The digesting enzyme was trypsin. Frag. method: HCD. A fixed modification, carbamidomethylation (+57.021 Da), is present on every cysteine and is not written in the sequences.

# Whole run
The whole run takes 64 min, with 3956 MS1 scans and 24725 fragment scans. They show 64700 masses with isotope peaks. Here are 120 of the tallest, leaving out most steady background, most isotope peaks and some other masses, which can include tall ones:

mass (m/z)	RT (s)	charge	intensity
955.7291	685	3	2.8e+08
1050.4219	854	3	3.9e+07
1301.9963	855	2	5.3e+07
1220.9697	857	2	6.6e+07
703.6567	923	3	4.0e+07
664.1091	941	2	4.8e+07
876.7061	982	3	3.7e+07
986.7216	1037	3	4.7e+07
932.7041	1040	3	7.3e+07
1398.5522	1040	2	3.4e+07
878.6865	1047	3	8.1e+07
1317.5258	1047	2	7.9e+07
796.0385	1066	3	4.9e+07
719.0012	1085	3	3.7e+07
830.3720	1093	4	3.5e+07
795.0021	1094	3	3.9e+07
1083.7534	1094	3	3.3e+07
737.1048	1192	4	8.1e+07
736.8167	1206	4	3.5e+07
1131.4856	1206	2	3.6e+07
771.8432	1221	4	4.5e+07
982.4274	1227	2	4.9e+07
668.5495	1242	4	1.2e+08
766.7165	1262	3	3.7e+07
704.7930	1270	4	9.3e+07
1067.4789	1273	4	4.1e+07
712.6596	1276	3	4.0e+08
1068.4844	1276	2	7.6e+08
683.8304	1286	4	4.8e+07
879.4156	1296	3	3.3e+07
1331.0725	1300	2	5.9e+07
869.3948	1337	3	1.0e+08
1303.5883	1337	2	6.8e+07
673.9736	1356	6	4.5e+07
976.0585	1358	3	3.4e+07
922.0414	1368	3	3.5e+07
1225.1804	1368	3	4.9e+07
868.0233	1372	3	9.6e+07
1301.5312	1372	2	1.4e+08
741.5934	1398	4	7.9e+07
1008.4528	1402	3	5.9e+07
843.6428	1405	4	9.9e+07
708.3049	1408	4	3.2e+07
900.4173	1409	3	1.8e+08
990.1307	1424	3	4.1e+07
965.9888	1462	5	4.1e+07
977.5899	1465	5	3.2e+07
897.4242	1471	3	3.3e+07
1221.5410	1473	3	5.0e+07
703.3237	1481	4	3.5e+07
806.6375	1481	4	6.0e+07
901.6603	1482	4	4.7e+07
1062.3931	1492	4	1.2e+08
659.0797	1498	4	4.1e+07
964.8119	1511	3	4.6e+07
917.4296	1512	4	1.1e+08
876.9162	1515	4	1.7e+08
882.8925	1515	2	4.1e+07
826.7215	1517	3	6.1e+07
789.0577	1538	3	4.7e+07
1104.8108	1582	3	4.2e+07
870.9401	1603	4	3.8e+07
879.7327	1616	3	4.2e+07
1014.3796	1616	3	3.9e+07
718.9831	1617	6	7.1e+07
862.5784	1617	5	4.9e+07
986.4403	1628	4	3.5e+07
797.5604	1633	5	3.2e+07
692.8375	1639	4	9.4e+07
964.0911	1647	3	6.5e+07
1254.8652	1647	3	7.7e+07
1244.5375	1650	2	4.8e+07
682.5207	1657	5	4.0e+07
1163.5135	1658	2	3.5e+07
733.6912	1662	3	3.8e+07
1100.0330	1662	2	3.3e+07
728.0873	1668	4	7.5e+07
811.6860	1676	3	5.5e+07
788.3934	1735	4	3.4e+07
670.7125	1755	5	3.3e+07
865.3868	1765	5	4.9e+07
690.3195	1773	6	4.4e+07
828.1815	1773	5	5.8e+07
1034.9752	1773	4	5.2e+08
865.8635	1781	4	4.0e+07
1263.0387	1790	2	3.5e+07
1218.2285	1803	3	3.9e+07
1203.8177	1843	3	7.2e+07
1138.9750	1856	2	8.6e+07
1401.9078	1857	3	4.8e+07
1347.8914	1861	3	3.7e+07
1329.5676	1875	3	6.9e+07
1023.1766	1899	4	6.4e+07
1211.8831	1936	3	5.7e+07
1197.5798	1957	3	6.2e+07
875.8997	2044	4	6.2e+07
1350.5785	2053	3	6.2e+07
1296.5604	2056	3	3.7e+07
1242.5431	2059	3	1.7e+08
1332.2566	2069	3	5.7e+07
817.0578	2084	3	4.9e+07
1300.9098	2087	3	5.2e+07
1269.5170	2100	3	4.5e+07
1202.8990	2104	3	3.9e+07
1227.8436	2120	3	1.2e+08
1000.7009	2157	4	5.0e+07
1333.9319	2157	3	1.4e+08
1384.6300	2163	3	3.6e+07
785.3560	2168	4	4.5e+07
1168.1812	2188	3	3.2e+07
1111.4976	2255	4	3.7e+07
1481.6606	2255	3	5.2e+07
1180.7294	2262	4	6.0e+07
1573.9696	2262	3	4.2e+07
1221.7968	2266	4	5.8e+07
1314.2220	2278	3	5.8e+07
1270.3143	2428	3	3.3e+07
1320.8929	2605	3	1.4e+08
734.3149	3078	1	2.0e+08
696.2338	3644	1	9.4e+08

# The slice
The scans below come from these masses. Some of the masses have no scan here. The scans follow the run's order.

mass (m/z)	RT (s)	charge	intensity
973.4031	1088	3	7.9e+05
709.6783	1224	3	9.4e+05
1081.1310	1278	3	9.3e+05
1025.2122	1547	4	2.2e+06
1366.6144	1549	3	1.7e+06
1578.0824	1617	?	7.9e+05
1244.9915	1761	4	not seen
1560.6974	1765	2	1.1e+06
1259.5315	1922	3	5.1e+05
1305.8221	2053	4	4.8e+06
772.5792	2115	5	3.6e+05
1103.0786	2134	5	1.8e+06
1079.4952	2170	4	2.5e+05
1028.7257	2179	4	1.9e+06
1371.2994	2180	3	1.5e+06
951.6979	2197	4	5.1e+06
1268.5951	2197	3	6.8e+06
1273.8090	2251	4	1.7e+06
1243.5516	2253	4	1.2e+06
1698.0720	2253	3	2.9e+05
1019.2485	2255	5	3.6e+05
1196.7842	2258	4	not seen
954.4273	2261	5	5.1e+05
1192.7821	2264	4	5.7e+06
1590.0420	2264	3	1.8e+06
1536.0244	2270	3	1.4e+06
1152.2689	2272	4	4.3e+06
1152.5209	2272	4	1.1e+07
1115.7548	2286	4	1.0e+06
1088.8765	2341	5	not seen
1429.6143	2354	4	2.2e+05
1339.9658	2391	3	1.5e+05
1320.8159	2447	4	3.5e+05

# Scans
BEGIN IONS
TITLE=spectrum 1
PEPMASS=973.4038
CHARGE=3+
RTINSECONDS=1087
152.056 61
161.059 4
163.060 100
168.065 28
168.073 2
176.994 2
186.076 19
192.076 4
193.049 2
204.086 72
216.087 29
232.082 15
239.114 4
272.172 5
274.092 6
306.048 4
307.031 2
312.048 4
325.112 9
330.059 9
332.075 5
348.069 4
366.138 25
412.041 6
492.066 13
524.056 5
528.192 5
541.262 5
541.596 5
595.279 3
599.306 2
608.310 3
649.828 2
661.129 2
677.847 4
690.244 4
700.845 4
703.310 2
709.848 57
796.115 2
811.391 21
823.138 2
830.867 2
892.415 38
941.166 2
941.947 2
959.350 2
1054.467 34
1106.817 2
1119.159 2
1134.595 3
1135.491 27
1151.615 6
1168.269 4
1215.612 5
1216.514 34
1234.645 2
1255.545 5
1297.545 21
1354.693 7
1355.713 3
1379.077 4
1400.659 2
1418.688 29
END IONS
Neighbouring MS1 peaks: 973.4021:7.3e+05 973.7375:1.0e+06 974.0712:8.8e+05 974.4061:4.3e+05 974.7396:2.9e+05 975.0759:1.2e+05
Assignments: none
Proposed sequence: no peptide assigned

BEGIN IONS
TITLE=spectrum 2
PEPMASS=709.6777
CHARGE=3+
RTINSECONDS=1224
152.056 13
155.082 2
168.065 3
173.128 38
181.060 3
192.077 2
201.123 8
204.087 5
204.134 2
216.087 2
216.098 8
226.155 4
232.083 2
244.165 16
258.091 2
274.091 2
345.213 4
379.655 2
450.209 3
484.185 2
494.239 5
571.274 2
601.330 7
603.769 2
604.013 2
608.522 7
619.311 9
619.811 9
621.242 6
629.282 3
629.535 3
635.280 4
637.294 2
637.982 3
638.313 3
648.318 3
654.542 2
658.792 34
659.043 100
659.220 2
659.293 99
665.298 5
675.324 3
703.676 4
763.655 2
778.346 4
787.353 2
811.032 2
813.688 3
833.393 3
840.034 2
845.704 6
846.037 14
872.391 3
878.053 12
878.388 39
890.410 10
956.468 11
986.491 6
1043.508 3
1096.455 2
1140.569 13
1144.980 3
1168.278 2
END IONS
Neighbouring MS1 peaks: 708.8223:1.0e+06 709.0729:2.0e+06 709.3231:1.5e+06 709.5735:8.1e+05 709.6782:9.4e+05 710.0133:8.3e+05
Assignments: 204.134 = y2, 601.330 = y6, 986.491 = y10, 1043.508 = y11, 1140.569 = y12, 619.311 = y13²⁺, 956.468 = y20²⁺, 637.982 = y20³⁺, 216.098 = b2, 665.298 = b6, 833.393 = b8, 890.410 = b9, 494.239 = b10²⁺, 571.274 = b12²⁺, 872.391 = b9-H2O, 703.676 = prec-H2O³⁺, 619.811 = y13²⁺ M+1, 638.313 = y20³⁺ M+1
Proposed sequence: SQPNHTPAGPPGPSSNPVSNGK (0.90)

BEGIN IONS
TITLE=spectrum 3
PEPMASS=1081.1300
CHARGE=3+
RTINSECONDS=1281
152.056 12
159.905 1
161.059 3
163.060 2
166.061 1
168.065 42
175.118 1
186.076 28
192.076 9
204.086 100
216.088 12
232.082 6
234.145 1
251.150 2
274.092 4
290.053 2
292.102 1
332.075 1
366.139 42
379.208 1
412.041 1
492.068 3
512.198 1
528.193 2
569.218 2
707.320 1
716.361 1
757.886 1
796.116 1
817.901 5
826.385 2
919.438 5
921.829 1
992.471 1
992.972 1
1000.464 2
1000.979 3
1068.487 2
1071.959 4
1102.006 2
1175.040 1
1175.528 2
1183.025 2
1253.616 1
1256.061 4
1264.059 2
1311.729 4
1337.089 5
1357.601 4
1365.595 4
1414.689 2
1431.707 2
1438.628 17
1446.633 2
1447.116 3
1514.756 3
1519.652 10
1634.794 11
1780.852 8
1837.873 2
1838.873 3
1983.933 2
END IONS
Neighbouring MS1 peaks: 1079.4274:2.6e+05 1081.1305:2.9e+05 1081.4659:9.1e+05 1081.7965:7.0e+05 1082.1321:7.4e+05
Assignments: 175.118 = y1, 826.385 = y6, 251.150 = b2, 379.208 = b3, 168.065 = ox HexNAc-2H2O, 186.076 = ox HexNAc-H2O, 204.086 = ox HexNAc, 366.139 = ox HexHexNAc, 512.198 = ox HexHexNAcFuc, 528.193 = ox Hex2HexNAc, 716.361 = Y0²⁺, 817.901 = Y1²⁺, 919.438 = Y2²⁺, 992.471 = Y2+Fuc²⁺, 1000.464 = Y3²⁺, 1431.707 = Y0, 1634.794 = Y1, 1780.852 = Y1+Fuc, 1837.873 = Y2, 1983.933 = Y2+Fuc, 992.972 = Y2+Fuc²⁺ M+1, 1838.873 = Y2 M+1
Proposed sequence: IHQNITYQVCR with an N-glycan of about 1810 Da, composition not settled (0.90)

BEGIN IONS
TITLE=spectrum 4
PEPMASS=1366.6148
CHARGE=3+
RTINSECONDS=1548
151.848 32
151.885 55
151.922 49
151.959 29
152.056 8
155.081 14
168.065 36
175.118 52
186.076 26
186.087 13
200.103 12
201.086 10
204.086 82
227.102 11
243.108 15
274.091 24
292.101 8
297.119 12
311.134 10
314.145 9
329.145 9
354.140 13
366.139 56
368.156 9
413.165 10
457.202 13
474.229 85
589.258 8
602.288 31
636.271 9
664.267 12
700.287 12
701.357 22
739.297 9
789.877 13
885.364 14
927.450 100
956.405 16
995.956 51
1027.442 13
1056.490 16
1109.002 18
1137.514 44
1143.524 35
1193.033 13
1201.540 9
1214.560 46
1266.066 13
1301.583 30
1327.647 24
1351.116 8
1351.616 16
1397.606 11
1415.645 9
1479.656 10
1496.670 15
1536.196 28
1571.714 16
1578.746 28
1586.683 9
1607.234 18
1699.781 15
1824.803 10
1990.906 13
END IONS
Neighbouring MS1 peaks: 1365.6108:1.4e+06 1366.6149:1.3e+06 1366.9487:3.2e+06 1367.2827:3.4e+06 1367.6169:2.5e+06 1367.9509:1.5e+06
Assignments: 175.118 = y1, 474.229 = y4, 602.288 = y5, 701.357 = y6, 927.450 = y8, 1056.490 = y9, 1143.524 = y10, 1214.560 = y11, 1327.647 = y12, 1578.746 = y15, 789.877 = y15²⁺, 1990.906 = y19, 995.956 = y19²⁺, 1109.002 = y21²⁺, 1137.514 = y22²⁺, 1201.540 = y23²⁺, 1266.066 = y24²⁺, 1301.583 = y25²⁺, 1351.116 = y26²⁺, 1536.196 = y30²⁺, 1571.714 = y31²⁺, 1607.234 = y32²⁺, 1699.781 = y34²⁺, 200.103 = b3, 329.145 = b4, 700.287 = b8, 885.364 = b10, 956.405 = b11, 1027.442 = b12, 1397.606 = b16, 1496.670 = b17, 1824.803 = b20, 457.202 = y4-NH3, 1193.033 = y23-NH3²⁺, 311.134 = b4-H2O, 739.297 = b9-H2O, 155.081 = internal GP, 186.087 = internal GQ, 201.086 = internal AE, 227.102 = internal PE, 243.108 = internal GGQ, 314.145 = internal QGQ, 413.165 = internal PAED, 1351.616 = y26²⁺ M+1
Proposed sequence: AGAEEGGQGQAAGGQQVAEQGPEPAEDGGHLASEPEVQPSDR (0.90)

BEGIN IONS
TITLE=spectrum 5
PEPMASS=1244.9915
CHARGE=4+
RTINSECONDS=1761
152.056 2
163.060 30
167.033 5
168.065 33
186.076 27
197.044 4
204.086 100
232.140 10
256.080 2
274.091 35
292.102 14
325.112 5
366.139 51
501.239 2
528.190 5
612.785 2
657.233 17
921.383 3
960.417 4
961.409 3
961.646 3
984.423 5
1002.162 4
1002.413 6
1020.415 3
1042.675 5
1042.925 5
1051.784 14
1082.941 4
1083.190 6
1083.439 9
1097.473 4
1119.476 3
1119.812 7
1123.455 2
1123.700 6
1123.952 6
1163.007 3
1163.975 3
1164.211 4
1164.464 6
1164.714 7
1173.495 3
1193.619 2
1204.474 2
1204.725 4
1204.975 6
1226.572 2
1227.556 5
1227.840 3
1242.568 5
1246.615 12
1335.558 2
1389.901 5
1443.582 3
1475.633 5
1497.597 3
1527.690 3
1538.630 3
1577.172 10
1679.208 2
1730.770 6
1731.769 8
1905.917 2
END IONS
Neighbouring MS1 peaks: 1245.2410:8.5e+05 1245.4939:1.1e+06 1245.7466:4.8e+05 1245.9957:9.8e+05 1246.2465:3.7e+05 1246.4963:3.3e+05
Assignments: 232.140 = y2, 501.239 = y5, 960.417 = y9, 1097.473 = y10, 1163.007 = y21²⁺, 168.065 = ox HexNAc-2H2O, 186.076 = ox HexNAc-H2O, 204.086 = ox HexNAc, 366.139 = ox HexHexNAc, 528.190 = ox Hex2HexNAc, 1051.784 = Y1³⁺, 1173.495 = Y3³⁺, 1475.633 = Y0²⁺, 1577.172 = Y1²⁺
Proposed sequence: GYYNQSEAGSHTLQWMHGCELGPDGR, glycosylated (about 2027 Da of glycan, composition uncertain) (0.90)

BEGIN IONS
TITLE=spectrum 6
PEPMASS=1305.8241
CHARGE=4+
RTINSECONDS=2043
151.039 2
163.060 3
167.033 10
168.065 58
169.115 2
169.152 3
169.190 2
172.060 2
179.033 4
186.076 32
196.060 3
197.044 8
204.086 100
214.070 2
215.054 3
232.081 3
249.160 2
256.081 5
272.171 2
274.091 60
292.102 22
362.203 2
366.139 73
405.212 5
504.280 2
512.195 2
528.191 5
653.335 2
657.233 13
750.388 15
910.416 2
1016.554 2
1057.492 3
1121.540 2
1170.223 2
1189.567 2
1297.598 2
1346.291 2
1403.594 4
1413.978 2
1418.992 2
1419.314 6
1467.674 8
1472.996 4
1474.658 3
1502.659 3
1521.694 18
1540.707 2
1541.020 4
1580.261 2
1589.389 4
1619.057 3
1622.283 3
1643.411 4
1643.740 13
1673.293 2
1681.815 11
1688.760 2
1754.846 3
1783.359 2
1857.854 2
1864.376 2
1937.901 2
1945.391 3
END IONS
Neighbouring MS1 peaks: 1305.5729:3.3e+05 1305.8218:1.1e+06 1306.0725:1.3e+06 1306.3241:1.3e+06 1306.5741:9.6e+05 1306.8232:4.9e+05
Assignments: 362.203 = y3, 653.335 = y6, 750.388 = y7, 910.416 = y8, 1057.492 = y9, 1403.594 = y13, 1502.659 = y14, 1688.760 = y16, 405.212 = b3, 504.280 = b4, 1016.554 = b8, 249.160 = a2, 168.065 = ox HexNAc-2H2O, 186.076 = ox HexNAc-H2O, 204.086 = ox HexNAc, 274.091 = ox NeuAc-H2O, 292.102 = ox NeuAc, 366.139 = ox HexHexNAc, 512.195 = ox HexHexNAcFuc, 528.191 = ox Hex2HexNAc, 657.233 = ox HexHexNAcNeuAc, 1121.540 = Y1³⁺, 1170.223 = Y1+Fuc³⁺, 1580.261 = Y0²⁺, 1681.815 = Y1²⁺, 1754.846 = Y1+Fuc²⁺, 1783.359 = Y2²⁺, 1864.376 = Y3²⁺, 1945.391 = Y4²⁺
Proposed sequence: YIQVVYLHNNN(+2059.73)ISVVGSSDFCPPGHNTK isolated at M+1 (0.90)

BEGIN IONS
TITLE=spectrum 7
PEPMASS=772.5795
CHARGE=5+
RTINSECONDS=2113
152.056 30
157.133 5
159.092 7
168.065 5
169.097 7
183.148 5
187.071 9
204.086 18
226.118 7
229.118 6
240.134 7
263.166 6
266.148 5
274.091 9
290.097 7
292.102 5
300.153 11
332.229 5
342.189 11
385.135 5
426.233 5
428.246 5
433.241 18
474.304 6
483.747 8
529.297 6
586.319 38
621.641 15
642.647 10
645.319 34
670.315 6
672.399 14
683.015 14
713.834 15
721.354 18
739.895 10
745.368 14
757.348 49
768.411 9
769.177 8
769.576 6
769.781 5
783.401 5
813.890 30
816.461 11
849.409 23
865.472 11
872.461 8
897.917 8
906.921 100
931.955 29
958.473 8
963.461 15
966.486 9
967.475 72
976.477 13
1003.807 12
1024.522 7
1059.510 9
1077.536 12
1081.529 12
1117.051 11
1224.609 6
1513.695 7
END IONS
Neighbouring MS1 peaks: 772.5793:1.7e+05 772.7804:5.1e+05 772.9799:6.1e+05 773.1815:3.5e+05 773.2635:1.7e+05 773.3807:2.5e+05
Assignments: 332.229 = y3, 474.304 = y5, 672.399 = y7, 816.461 = y9, 976.477 = y10, 1077.536 = y11, 1224.609 = y12, 670.315 = y13²⁺, 713.834 = y14²⁺, 1513.695 = y15, 757.348 = y15²⁺, 813.890 = y16²⁺, 849.409 = y17²⁺, 906.921 = y18²⁺, 963.461 = y19²⁺, 642.647 = y19³⁺, 1059.510 = y32³⁺, 428.246 = b4, 529.297 = b5, 586.319 = b6, 342.189 = b7²⁺, 426.233 = b9²⁺, 966.486 = b10, 483.747 = b10²⁺, 739.895 = b15²⁺, 768.411 = b16²⁺, 931.955 = b19²⁺, 621.641 = b19³⁺, 967.475 = b20²⁺, 645.319 = b20³⁺, 683.015 = b21³⁺, 1081.529 = b22²⁺, 721.354 = b22³⁺, 1117.051 = b23²⁺, 958.473 = y10-H2O, 897.917 = y18-H2O²⁺, 240.134 = b2-H2O, 769.177 = prec-NH3⁵⁺, 169.097 = internal PA, 187.071 = internal EG, 229.118 = internal ID, 266.148 = internal PPA, 290.097 = internal DSS, 300.153 = internal EGI, 385.135 = internal GPDD
Proposed sequence: KEGITGPPADSSKPIGPDDAIDALSSDFTCGSPTAAGKK (0.99)

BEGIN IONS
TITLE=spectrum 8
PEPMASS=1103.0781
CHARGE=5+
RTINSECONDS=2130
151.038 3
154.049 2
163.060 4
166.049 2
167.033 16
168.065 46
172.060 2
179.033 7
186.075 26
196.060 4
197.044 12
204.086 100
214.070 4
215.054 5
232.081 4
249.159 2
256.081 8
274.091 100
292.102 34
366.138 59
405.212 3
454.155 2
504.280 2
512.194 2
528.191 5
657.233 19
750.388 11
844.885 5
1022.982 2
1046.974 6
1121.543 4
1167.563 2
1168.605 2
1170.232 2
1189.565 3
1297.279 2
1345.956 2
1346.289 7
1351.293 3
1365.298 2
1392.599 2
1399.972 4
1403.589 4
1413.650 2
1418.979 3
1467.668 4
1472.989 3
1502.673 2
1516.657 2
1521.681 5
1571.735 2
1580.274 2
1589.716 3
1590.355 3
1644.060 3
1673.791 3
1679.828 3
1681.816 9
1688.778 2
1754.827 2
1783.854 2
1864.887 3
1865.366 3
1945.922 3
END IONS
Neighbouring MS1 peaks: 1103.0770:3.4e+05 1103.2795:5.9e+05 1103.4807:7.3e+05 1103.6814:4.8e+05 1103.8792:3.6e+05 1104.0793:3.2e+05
Assignments: 750.388 = y7, 1403.589 = y13, 1502.673 = y14, 1688.778 = y16, 844.885 = y16²⁺, 405.212 = b3, 504.280 = b4, 249.159 = a2, 168.065 = ox HexNAc-2H2O, 186.075 = ox HexNAc-H2O, 204.086 = ox HexNAc, 274.091 = ox NeuAc-H2O, 292.102 = ox NeuAc, 366.138 = ox HexHexNAc, 512.194 = ox HexHexNAcFuc, 528.191 = ox Hex2HexNAc, 657.233 = ox HexHexNAcNeuAc, 1121.543 = Y1³⁺, 1170.232 = Y1+Fuc³⁺, 1351.293 = Y5³⁺, 1580.274 = Y0²⁺, 1681.816 = Y1²⁺, 1754.827 = Y1+Fuc²⁺
Proposed sequence: YIQVVYLHNNN(+2350.83)ISVVGSSDFCPPGHNTK isolated at M+1 (0.90)

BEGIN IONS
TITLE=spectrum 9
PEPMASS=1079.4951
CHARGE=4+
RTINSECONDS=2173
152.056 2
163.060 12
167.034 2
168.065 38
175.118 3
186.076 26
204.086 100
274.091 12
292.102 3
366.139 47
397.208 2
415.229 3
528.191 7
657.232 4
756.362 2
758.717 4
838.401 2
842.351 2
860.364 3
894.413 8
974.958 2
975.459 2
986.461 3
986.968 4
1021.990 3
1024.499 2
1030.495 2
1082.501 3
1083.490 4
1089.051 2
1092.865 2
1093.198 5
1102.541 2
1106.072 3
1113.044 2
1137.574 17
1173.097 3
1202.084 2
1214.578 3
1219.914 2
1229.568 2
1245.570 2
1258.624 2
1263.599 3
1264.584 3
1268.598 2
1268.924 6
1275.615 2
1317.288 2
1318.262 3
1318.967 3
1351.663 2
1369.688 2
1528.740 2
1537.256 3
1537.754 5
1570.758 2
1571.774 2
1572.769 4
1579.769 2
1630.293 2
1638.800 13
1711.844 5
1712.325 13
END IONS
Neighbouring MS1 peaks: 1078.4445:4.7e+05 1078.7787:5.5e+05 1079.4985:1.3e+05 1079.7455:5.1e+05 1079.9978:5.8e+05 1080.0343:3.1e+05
Assignments: 175.118 = y1, 838.401 = y15²⁺, 974.958 = y17²⁺, 1024.499 = y18²⁺, 1102.541 = y20²⁺, 1202.084 = y22²⁺, 1258.624 = y23²⁺, 1351.663 = y24²⁺, 168.065 = ox HexNAc-2H2O, 186.076 = ox HexNAc-H2O, 204.086 = ox HexNAc, 366.139 = ox HexHexNAc, 528.191 = ox Hex2HexNAc, 1092.865 = Y1³⁺, 1214.578 = Y3³⁺, 1268.598 = Y4³⁺, 1537.256 = Y0²⁺, 1638.800 = Y1²⁺, 975.459 = y17²⁺ M+1, 1093.198 = Y1³⁺ M+1, 1268.924 = Y4³⁺ M+1, 1537.754 = Y0²⁺ M+1
Proposed sequence: VNGTWLQAGVVSWGEGCAQPNRPGIYTR plus an N-glycan near 1241 Da; its composition is open (0.90)

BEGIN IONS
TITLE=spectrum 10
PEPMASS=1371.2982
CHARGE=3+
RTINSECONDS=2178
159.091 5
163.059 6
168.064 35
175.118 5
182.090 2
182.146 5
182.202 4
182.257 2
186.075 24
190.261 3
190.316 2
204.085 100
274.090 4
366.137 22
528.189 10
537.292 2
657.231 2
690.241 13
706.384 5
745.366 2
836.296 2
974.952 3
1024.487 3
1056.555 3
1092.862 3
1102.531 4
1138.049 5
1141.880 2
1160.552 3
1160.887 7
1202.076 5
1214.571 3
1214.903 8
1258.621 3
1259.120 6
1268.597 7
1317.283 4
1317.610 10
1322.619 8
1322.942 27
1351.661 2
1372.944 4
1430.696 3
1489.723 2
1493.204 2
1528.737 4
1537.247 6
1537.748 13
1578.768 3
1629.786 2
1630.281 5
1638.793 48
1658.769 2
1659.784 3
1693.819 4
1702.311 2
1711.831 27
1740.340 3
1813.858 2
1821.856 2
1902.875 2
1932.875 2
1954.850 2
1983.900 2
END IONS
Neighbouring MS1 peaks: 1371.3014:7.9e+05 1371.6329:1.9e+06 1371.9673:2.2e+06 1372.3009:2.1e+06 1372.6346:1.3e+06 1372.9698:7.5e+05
Assignments: 175.118 = y1, 706.384 = y6, 537.292 = y9²⁺, 1489.723 = y13, 745.366 = y13²⁺, 974.952 = y17²⁺, 1024.487 = y18²⁺, 1102.531 = y20²⁺, 1138.049 = y21²⁺, 1202.076 = y22²⁺, 1258.621 = y23²⁺, 1351.661 = y24²⁺, 1430.696 = y26²⁺, 1056.555 = y9-NH3, 1658.769 = y15-NH3, 1983.900 = b19-NH3, 168.064 = ox HexNAc-2H2O, 186.075 = ox HexNAc-H2O, 204.085 = ox HexNAc, 366.137 = ox HexHexNAc, 528.189 = ox Hex2HexNAc, 1092.862 = Y1³⁺, 1160.552 = Y2³⁺, 1214.571 = Y3³⁺, 1268.597 = Y4³⁺, 1537.247 = Y0²⁺, 1638.793 = Y1²⁺, 1711.831 = Y1+Fuc²⁺, 1740.340 = Y2²⁺, 159.091 = imm W, 1160.887 = Y2³⁺ M+1, 1214.903 = Y3³⁺ M+1, 1259.120 = y23²⁺ M+1, 1537.748 = Y0²⁺ M+1, 1659.784 = y15-NH3 M+1
Proposed sequence: VNGTWLQAGVVSWGEGCAQPNRPGIYTR, glycosylated (about 1038 Da of glycan, composition uncertain) (0.90)

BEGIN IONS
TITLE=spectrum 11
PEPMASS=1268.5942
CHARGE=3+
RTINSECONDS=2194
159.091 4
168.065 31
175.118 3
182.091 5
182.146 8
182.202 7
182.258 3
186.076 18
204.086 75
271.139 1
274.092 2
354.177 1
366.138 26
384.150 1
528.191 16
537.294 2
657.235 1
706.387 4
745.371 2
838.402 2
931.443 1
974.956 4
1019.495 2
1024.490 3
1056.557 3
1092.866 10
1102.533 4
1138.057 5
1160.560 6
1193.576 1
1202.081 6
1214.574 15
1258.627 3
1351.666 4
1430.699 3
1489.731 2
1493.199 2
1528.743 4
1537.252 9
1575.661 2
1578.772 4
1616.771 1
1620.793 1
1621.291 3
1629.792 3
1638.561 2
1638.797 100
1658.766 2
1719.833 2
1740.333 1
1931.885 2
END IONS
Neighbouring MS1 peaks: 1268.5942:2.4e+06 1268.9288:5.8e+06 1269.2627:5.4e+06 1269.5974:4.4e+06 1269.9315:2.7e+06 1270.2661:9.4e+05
Assignments: 175.118 = y1, 706.387 = y6, 537.294 = y9²⁺, 1489.731 = y13, 745.371 = y13²⁺, 838.402 = y15²⁺, 931.443 = y16²⁺, 974.956 = y17²⁺, 1024.490 = y18²⁺, 1102.533 = y20²⁺, 1138.057 = y21²⁺, 1202.081 = y22²⁺, 1258.627 = y23²⁺, 1351.666 = y24²⁺, 1430.699 = y26²⁺, 271.139 = b3, 1056.557 = y9-NH3, 1658.766 = y15-NH3, 1931.885 = y17-NH3, 1193.576 = y22-NH3²⁺, 354.177 = b4-H2O, 168.065 = ox HexNAc-2H2O, 186.076 = ox HexNAc-H2O, 204.086 = ox HexNAc, 366.138 = ox HexHexNAc, 528.191 = ox Hex2HexNAc, 1092.866 = Y1³⁺, 1160.560 = Y2³⁺, 1214.574 = Y3³⁺, 1537.252 = Y0²⁺, 1638.797 = Y1²⁺, 1740.333 = Y2²⁺, 159.091 = imm W
Proposed sequence: VN(+730.26)GTWLQAGVVSWGEGCAQPNRPGIYTR (0.90)

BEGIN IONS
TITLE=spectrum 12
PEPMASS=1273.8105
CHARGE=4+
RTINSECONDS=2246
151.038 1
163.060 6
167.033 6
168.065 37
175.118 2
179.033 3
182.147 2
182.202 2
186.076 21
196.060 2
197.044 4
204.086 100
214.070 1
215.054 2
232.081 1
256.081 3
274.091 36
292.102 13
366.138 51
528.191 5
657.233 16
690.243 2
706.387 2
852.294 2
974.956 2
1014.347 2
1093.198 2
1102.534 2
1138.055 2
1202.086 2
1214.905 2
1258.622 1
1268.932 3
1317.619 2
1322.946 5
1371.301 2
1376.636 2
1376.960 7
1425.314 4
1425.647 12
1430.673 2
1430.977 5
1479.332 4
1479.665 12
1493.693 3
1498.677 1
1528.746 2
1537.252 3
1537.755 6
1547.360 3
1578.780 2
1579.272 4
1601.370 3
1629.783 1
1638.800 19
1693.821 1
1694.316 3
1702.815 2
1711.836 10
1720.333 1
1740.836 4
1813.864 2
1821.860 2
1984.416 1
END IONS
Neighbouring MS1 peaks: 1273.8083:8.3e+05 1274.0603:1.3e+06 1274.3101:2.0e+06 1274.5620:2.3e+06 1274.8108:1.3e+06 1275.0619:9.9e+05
Assignments: 175.118 = y1, 706.387 = y6, 974.956 = y17²⁺, 1102.534 = y20²⁺, 1138.055 = y21²⁺, 1202.086 = y22²⁺, 1258.622 = y23²⁺, 168.065 = ox HexNAc-2H2O, 186.076 = ox HexNAc-H2O, 204.086 = ox HexNAc, 274.091 = ox NeuAc-H2O, 292.102 = ox NeuAc, 366.138 = ox HexHexNAc, 528.191 = ox Hex2HexNAc, 657.233 = ox HexHexNAcNeuAc, 1537.252 = Y0²⁺, 1638.800 = Y1²⁺, 1537.755 = Y0²⁺ M+1
Proposed sequence: VN(+2018.71)GTWLQAGVVSWGEGCAQPNRPGIYTR (0.90)

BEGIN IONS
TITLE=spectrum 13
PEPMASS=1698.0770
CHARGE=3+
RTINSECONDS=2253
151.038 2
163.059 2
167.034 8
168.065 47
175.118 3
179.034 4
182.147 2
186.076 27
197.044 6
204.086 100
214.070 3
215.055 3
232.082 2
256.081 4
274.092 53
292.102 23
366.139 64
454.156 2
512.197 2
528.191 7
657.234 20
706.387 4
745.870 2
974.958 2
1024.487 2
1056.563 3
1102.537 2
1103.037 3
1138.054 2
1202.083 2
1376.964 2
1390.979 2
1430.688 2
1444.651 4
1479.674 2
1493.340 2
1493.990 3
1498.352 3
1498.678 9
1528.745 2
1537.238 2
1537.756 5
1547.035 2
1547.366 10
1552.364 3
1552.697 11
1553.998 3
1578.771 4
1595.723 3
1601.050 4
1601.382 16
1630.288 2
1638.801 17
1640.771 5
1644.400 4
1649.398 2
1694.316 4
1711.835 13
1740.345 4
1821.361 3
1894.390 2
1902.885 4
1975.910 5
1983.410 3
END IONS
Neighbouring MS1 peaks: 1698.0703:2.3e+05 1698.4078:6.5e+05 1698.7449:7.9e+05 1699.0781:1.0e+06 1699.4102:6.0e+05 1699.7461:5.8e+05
Assignments: 175.118 = y1, 706.387 = y6, 974.958 = y17²⁺, 1024.487 = y18²⁺, 1102.537 = y20²⁺, 1138.054 = y21²⁺, 1202.083 = y22²⁺, 1430.688 = y26²⁺, 1056.563 = y9-NH3, 168.065 = ox HexNAc-2H2O, 186.076 = ox HexNAc-H2O, 204.086 = ox HexNAc, 274.092 = ox NeuAc-H2O, 292.102 = ox NeuAc, 366.139 = ox HexHexNAc, 512.197 = ox HexHexNAcFuc, 528.191 = ox Hex2HexNAc, 657.234 = ox HexHexNAcNeuAc, 1638.801 = Y1²⁺, 1711.835 = Y1+Fuc²⁺, 1740.345 = Y2²⁺, 1821.361 = Y3²⁺, 1983.410 = Y5²⁺, 1103.037 = y20²⁺ M+1
Proposed sequence: VN(+2018.71)GTWLQAGVVSWGEGCAQPNRPGIYTR (0.90)

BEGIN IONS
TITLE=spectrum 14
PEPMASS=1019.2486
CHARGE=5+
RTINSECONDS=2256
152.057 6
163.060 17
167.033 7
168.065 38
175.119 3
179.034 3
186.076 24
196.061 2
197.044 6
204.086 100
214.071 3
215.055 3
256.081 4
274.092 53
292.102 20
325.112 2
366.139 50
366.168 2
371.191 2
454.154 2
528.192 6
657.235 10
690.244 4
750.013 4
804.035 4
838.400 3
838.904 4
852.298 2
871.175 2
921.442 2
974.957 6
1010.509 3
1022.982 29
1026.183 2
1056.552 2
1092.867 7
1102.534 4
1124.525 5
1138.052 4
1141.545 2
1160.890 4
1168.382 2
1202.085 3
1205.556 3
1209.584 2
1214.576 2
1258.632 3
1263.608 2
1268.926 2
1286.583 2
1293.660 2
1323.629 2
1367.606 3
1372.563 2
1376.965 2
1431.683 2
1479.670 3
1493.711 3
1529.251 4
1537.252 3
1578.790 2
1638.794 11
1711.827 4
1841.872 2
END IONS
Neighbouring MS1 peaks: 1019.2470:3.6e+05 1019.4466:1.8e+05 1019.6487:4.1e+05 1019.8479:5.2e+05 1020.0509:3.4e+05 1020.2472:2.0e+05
Assignments: 175.119 = y1, 838.400 = y15²⁺, 974.957 = y17²⁺, 1102.534 = y20²⁺, 1138.052 = y21²⁺, 1202.085 = y22²⁺, 1258.632 = y23²⁺, 1056.552 = y9-NH3, 168.065 = ox HexNAc-2H2O, 186.076 = ox HexNAc-H2O, 204.086 = ox HexNAc, 274.092 = ox NeuAc-H2O, 292.102 = ox NeuAc, 366.139 = ox HexHexNAc, 528.192 = ox Hex2HexNAc, 657.235 = ox HexHexNAcNeuAc, 1092.867 = Y1³⁺, 1141.545 = Y1+Fuc³⁺, 1214.576 = Y3³⁺, 1537.252 = Y0²⁺, 1638.794 = Y1²⁺, 1711.827 = Y1+Fuc²⁺, 838.904 = y15²⁺ M+1
Proposed sequence: VN(+2018.71)GTWLQAGVVSWGEGCAQPNRPGIYTR (0.90)

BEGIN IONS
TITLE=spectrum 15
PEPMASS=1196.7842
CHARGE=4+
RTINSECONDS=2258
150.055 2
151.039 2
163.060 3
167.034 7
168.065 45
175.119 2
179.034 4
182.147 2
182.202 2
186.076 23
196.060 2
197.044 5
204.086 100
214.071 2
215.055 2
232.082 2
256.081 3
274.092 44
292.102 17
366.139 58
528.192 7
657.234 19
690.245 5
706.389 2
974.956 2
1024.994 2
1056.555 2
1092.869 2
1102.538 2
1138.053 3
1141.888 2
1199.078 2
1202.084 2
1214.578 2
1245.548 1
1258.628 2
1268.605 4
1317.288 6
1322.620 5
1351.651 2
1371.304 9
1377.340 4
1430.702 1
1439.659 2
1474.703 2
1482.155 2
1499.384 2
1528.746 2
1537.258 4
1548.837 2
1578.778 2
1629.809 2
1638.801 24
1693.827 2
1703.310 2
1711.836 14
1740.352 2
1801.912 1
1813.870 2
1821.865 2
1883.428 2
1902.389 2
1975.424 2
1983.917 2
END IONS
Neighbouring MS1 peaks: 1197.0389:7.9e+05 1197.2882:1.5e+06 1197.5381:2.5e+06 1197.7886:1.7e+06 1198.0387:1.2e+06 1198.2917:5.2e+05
Assignments: 175.119 = y1, 706.389 = y6, 974.956 = y17²⁺, 1102.538 = y20²⁺, 1138.053 = y21²⁺, 1202.084 = y22²⁺, 1258.628 = y23²⁺, 1430.702 = y26²⁺, 1056.555 = y9-NH3, 1983.917 = b19-NH3, 168.065 = ox HexNAc-2H2O, 186.076 = ox HexNAc-H2O, 204.086 = ox HexNAc, 274.092 = ox NeuAc-H2O, 292.102 = ox NeuAc, 366.139 = ox HexHexNAc, 528.192 = ox Hex2HexNAc, 657.234 = ox HexHexNAcNeuAc, 1092.869 = Y1³⁺, 1214.578 = Y3³⁺, 1268.605 = Y4³⁺, 1322.620 = Y5³⁺, 1537.258 = Y0²⁺, 1638.801 = Y1²⁺, 1902.389 = Y4²⁺
Proposed sequence: VNGTWLQAGVVSWGEGCAQPNRPGIYTR plus an N-glycan near 1711 Da; its composition is open (0.90)

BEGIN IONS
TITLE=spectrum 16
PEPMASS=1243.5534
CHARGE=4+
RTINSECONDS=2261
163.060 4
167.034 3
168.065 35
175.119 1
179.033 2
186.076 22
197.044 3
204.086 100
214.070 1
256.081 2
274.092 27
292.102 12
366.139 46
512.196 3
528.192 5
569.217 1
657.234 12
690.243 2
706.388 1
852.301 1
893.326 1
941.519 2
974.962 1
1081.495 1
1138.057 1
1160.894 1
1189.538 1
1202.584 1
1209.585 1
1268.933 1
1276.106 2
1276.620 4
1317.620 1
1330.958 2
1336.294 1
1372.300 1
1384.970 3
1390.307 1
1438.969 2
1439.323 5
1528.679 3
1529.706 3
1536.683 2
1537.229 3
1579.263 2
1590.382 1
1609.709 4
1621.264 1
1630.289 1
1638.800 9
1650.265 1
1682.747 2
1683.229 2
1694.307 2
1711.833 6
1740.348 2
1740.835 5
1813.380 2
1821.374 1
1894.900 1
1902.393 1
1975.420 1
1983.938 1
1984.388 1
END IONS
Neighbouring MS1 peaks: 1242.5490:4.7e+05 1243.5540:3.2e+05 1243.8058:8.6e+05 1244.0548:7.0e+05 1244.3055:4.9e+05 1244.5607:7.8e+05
Assignments: none
Proposed sequence: unknown

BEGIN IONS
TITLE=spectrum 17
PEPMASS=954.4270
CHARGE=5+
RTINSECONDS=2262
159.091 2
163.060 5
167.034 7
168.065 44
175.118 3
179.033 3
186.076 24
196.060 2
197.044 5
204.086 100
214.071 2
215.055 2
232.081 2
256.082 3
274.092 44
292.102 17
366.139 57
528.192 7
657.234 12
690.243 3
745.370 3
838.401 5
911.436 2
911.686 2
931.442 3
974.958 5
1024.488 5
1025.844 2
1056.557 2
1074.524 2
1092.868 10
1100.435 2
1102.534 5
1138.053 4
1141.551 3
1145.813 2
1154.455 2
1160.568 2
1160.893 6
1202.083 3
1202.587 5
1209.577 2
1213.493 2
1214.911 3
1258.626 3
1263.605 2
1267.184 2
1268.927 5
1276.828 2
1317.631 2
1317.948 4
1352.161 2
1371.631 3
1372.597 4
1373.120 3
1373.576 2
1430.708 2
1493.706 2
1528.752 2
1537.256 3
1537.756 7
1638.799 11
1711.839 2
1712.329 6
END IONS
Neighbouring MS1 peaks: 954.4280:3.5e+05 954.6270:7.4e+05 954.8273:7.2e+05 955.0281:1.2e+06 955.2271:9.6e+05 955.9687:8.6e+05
Assignments: 175.118 = y1, 745.370 = y13²⁺, 838.401 = y15²⁺, 931.442 = y16²⁺, 974.958 = y17²⁺, 1024.488 = y18²⁺, 1102.534 = y20²⁺, 1138.053 = y21²⁺, 1202.083 = y22²⁺, 1258.626 = y23²⁺, 1430.708 = y26²⁺, 1056.557 = y9-NH3, 168.065 = ox HexNAc-2H2O, 186.076 = ox HexNAc-H2O, 204.086 = ox HexNAc, 274.092 = ox NeuAc-H2O, 292.102 = ox NeuAc, 366.139 = ox HexHexNAc, 528.192 = ox Hex2HexNAc, 657.234 = ox HexHexNAcNeuAc, 1092.868 = Y1³⁺, 1141.551 = Y1+Fuc³⁺, 1160.568 = Y2³⁺, 1537.256 = Y0²⁺, 1638.799 = Y1²⁺, 159.091 = imm W, 1160.893 = Y2³⁺ M+1, 1202.587 = y22²⁺ M+1, 1537.756 = Y0²⁺ M+1
Proposed sequence: VN(+1694.60)GTWLQAGVVSWGEGCAQPNRPGIYTR (0.90)

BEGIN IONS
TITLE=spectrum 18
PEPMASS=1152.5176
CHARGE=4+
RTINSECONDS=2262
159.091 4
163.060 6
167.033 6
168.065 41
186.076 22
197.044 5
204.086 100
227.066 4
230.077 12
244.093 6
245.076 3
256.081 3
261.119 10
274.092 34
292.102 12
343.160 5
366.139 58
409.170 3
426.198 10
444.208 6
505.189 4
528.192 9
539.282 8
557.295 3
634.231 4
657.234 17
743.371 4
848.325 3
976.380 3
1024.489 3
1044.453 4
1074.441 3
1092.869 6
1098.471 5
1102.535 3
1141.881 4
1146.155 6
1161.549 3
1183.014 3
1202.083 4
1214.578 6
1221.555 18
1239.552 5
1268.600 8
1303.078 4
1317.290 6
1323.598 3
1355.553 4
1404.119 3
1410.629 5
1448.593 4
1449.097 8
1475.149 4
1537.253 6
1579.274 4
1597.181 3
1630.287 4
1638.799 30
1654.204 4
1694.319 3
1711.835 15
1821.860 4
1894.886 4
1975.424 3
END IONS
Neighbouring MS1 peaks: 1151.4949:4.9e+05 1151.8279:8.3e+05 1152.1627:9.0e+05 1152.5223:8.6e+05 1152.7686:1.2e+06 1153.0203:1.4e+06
Assignments: none
Proposed sequence: no confident match

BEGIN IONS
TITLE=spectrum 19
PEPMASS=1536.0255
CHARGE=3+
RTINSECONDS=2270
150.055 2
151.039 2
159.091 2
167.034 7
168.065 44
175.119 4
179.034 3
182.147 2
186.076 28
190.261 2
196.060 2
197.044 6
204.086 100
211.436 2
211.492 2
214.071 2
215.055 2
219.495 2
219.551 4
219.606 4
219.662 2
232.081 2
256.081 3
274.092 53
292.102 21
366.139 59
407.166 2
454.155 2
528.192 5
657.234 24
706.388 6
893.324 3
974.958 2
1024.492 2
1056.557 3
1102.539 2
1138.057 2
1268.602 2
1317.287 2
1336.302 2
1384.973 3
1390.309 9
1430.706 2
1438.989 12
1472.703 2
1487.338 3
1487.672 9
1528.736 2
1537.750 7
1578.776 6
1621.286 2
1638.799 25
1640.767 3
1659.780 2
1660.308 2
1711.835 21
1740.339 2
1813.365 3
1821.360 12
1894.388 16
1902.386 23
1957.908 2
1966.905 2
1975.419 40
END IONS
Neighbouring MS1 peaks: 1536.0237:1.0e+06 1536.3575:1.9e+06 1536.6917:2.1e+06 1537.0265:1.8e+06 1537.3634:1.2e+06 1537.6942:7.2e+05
Assignments: 175.119 = y1, 706.388 = y6, 974.958 = y17²⁺, 1024.492 = y18²⁺, 1102.539 = y20²⁺, 1138.057 = y21²⁺, 1430.706 = y26²⁺, 1056.557 = y9-NH3, 1472.703 = y13-NH3, 168.065 = ox HexNAc-2H2O, 186.076 = ox HexNAc-H2O, 204.086 = ox HexNAc, 274.092 = ox NeuAc-H2O, 292.102 = ox NeuAc, 366.139 = ox HexHexNAc, 528.192 = ox Hex2HexNAc, 657.234 = ox HexHexNAcNeuAc, 1268.602 = Y4³⁺, 1638.799 = Y1²⁺, 1711.835 = Y1+Fuc²⁺, 1740.339 = Y2²⁺, 1813.365 = Y2+Fuc²⁺, 1821.360 = Y3²⁺, 1902.386 = Y4²⁺, 159.091 = imm W
Proposed sequence: VN(+1532.55)GTWLQAGVVSWGEGCAQPNRPGIYTR (0.90)

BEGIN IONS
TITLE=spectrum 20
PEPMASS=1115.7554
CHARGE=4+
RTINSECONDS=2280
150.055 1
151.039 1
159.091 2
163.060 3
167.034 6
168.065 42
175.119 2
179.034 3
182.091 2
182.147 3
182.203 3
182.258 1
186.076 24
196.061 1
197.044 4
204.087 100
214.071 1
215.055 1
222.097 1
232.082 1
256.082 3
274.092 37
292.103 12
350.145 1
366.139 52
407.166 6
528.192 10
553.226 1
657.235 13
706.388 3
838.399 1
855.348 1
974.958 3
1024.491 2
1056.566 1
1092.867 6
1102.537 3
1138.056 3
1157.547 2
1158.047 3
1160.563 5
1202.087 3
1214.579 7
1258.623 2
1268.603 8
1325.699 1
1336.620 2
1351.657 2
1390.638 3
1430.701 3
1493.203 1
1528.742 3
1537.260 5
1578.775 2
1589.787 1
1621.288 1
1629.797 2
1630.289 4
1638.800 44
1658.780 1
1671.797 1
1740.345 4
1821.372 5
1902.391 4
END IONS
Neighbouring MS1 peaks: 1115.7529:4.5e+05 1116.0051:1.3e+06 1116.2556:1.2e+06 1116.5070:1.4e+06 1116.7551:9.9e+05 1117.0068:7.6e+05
Assignments: 175.119 = y1, 706.388 = y6, 838.399 = y15²⁺, 974.958 = y17²⁺, 1024.491 = y18²⁺, 1102.537 = y20²⁺, 1138.056 = y21²⁺, 1202.087 = y22²⁺, 1258.623 = y23²⁺, 1351.657 = y24²⁺, 1430.701 = y26²⁺, 1056.566 = y9-NH3, 1658.780 = y15-NH3, 168.065 = ox HexNAc-2H2O, 186.076 = ox HexNAc-H2O, 204.087 = ox HexNAc, 274.092 = ox NeuAc-H2O, 292.103 = ox NeuAc, 366.139 = ox HexHexNAc, 528.192 = ox Hex2HexNAc, 657.235 = ox HexHexNAcNeuAc, 1092.867 = Y1³⁺, 1160.563 = Y2³⁺, 1214.579 = Y3³⁺, 1268.603 = Y4³⁺, 1537.260 = Y0²⁺, 1638.800 = Y1²⁺, 1740.345 = Y2²⁺, 1821.372 = Y3²⁺, 1902.391 = Y4²⁺, 159.091 = imm W
Proposed sequence: VN(+1386.49)GTWLQAGVVSWGEGCAQPNRPGIYTR (0.90)

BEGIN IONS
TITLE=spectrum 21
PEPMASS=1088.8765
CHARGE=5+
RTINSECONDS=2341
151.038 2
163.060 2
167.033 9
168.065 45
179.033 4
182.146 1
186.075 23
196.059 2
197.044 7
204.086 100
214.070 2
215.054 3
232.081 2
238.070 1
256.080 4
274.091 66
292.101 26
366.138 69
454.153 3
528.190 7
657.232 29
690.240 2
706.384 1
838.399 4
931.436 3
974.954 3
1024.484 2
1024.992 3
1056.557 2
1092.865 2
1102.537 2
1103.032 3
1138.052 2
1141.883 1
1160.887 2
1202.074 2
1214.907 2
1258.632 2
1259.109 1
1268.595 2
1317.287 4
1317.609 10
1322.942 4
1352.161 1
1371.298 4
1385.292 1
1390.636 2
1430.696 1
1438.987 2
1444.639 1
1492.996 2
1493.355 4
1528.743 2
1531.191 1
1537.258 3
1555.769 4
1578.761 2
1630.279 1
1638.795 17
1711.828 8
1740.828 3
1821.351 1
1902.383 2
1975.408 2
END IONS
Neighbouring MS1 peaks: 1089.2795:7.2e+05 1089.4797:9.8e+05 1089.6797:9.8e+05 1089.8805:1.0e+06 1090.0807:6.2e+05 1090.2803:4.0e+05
Assignments: 706.384 = y6, 838.399 = y15²⁺, 931.436 = y16²⁺, 974.954 = y17²⁺, 1024.484 = y18²⁺, 1102.537 = y20²⁺, 1138.052 = y21²⁺, 1202.074 = y22²⁺, 1258.632 = y23²⁺, 1430.696 = y26²⁺, 1056.557 = y9-NH3, 168.065 = ox HexNAc-2H2O, 186.075 = ox HexNAc-H2O, 204.086 = ox HexNAc, 274.091 = ox NeuAc-H2O, 292.101 = ox NeuAc, 366.138 = ox HexHexNAc, 528.190 = ox Hex2HexNAc, 657.232 = ox HexHexNAcNeuAc, 1092.865 = Y1³⁺, 1268.595 = Y4³⁺, 1537.258 = Y0²⁺, 1638.795 = Y1²⁺, 1821.351 = Y3²⁺, 1902.383 = Y4²⁺, 1024.992 = y18²⁺ M+1, 1103.032 = y20²⁺ M+1
Proposed sequence: VNGTWLQAGVVSWGEGCAQPNRPGIYTR plus an N-glycan near 2367 Da; its composition is open (0.90)

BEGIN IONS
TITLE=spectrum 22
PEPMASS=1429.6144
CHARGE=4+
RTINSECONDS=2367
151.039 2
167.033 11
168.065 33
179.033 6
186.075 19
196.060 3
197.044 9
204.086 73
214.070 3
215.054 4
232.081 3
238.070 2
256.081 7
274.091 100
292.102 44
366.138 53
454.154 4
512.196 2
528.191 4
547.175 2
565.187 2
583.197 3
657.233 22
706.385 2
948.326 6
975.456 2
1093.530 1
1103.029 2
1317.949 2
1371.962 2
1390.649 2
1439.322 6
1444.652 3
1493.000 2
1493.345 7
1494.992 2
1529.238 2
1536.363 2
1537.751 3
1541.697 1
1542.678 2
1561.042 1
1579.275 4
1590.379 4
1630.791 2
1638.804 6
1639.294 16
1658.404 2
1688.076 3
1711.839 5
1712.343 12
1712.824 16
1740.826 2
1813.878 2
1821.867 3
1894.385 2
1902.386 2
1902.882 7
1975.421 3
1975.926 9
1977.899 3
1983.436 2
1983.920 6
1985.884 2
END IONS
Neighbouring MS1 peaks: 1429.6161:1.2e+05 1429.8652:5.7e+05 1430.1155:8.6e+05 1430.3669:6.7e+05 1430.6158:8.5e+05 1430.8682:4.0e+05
Assignments: none
Proposed sequence: not identified

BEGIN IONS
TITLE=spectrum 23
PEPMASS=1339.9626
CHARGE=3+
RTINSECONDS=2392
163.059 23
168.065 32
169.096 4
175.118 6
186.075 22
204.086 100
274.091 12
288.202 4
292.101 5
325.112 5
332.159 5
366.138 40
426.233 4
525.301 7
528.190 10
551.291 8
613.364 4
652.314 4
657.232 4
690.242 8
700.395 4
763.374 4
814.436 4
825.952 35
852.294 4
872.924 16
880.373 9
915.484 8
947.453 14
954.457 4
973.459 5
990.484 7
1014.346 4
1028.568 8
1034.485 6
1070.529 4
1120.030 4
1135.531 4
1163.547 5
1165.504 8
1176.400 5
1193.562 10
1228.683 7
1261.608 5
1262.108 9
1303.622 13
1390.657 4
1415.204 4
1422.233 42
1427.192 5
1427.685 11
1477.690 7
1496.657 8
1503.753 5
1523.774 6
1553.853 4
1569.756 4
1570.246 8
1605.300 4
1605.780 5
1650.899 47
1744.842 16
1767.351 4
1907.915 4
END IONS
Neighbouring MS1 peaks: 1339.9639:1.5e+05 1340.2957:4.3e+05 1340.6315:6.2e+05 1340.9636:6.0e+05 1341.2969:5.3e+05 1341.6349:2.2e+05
Assignments: 175.118 = y1, 551.291 = y5, 763.374 = y7, 947.453 = y9, 1034.485 = y10, 1135.531 = y11, 1303.622 = y13, 652.314 = y13²⁺, 1390.657 = y14, 1477.690 = y15, 1744.842 = y18, 872.924 = y18²⁺, 1907.915 = y19, 954.457 = y19²⁺, 1120.030 = y22²⁺, 1163.547 = y23²⁺, 1261.608 = y25²⁺, 1427.192 = y28²⁺, 1569.756 = y31²⁺, 880.373 = b9, 1165.504 = b12, 1496.657 = b15, 332.159 = internal PSF, 1262.108 = y25²⁺ M+1, 1427.685 = y28²⁺ M+1, 1570.246 = y31²⁺ M+1
Proposed sequence: QSSASGYQAPSTPSFPVSPAYYPGLSSPATSPSPDSAAFR (0.90)

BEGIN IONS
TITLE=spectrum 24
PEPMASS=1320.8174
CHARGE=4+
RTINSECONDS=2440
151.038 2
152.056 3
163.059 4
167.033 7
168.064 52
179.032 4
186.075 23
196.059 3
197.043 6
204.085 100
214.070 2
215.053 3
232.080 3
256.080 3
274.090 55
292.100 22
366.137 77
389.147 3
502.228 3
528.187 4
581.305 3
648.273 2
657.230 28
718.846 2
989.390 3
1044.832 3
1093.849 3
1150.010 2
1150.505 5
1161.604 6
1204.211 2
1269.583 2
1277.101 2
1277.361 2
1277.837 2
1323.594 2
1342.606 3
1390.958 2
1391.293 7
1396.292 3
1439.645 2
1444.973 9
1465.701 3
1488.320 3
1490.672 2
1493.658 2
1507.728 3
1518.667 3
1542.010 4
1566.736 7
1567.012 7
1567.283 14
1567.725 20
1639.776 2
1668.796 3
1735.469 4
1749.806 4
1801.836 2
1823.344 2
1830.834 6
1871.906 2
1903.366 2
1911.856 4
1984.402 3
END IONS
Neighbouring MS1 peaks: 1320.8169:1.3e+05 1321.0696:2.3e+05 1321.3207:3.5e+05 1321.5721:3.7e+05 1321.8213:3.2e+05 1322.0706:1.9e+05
Assignments: none
Proposed sequence: no peptide assigned

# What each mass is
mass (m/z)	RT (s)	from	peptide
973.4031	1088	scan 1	not assigned
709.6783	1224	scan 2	SQPNHTPAGPPGPSSNPVSNGK
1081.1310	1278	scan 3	IHQNITYQVCR carrying about 1810 Da of N-glycan of unsettled composition
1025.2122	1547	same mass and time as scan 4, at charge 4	AGAEEGGQGQAAGGQQVAEQGPEPAEDGGHLASEPEVQPSDR
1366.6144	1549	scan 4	AGAEEGGQGQAAGGQQVAEQGPEPAEDGGHLASEPEVQPSDR
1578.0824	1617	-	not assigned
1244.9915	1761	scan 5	GYYNQSEAGSHTLQWMHGCELGPDGR with an N-glycan of about 2027 Da, composition not settled
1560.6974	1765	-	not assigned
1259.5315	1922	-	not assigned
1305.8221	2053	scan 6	YIQVVYLHNNN(+2059.73)ISVVGSSDFCPPGHNTK isolated at M+1
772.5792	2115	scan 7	KEGITGPPADSSKPIGPDDAIDALSSDFTCGSPTAAGKK
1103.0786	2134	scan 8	YIQVVYLHNNN(+2350.83)ISVVGSSDFCPPGHNTK isolated at M+1
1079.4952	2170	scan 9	VNGTWLQAGVVSWGEGCAQPNRPGIYTR carrying about 1241 Da of N-glycan of unsettled composition
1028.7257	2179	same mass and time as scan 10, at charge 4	VNGTWLQAGVVSWGEGCAQPNRPGIYTR carrying about 1038 Da of N-glycan of unsettled composition
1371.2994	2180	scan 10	VNGTWLQAGVVSWGEGCAQPNRPGIYTR carrying about 1038 Da of N-glycan of unsettled composition
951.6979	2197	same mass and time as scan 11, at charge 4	VN(+730.26)GTWLQAGVVSWGEGCAQPNRPGIYTR
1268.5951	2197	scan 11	VN(+730.26)GTWLQAGVVSWGEGCAQPNRPGIYTR
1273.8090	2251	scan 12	VN(+2018.71)GTWLQAGVVSWGEGCAQPNRPGIYTR
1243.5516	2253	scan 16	not assigned
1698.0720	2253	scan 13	VN(+2018.71)GTWLQAGVVSWGEGCAQPNRPGIYTR
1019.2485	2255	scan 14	VN(+2018.71)GTWLQAGVVSWGEGCAQPNRPGIYTR
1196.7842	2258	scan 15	VNGTWLQAGVVSWGEGCAQPNRPGIYTR plus an N-glycan near 1711 Da; its composition is open
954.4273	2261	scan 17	VN(+1694.60)GTWLQAGVVSWGEGCAQPNRPGIYTR
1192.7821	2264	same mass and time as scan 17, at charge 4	VN(+1694.60)GTWLQAGVVSWGEGCAQPNRPGIYTR
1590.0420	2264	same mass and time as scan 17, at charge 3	VN(+1694.60)GTWLQAGVVSWGEGCAQPNRPGIYTR
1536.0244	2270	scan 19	VN(+1532.55)GTWLQAGVVSWGEGCAQPNRPGIYTR
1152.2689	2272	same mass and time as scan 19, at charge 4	VN(+1532.55)GTWLQAGVVSWGEGCAQPNRPGIYTR
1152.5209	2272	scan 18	not assigned
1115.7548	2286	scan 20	VN(+1386.49)GTWLQAGVVSWGEGCAQPNRPGIYTR
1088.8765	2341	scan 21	VNGTWLQAGVVSWGEGCAQPNRPGIYTR carrying about 2367 Da of N-glycan of unsettled composition
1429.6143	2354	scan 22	not assigned
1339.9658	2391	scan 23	QSSASGYQAPSTPSFPVSPAYYPGLSSPATSPSPDSAAFR
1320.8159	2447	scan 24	not assigned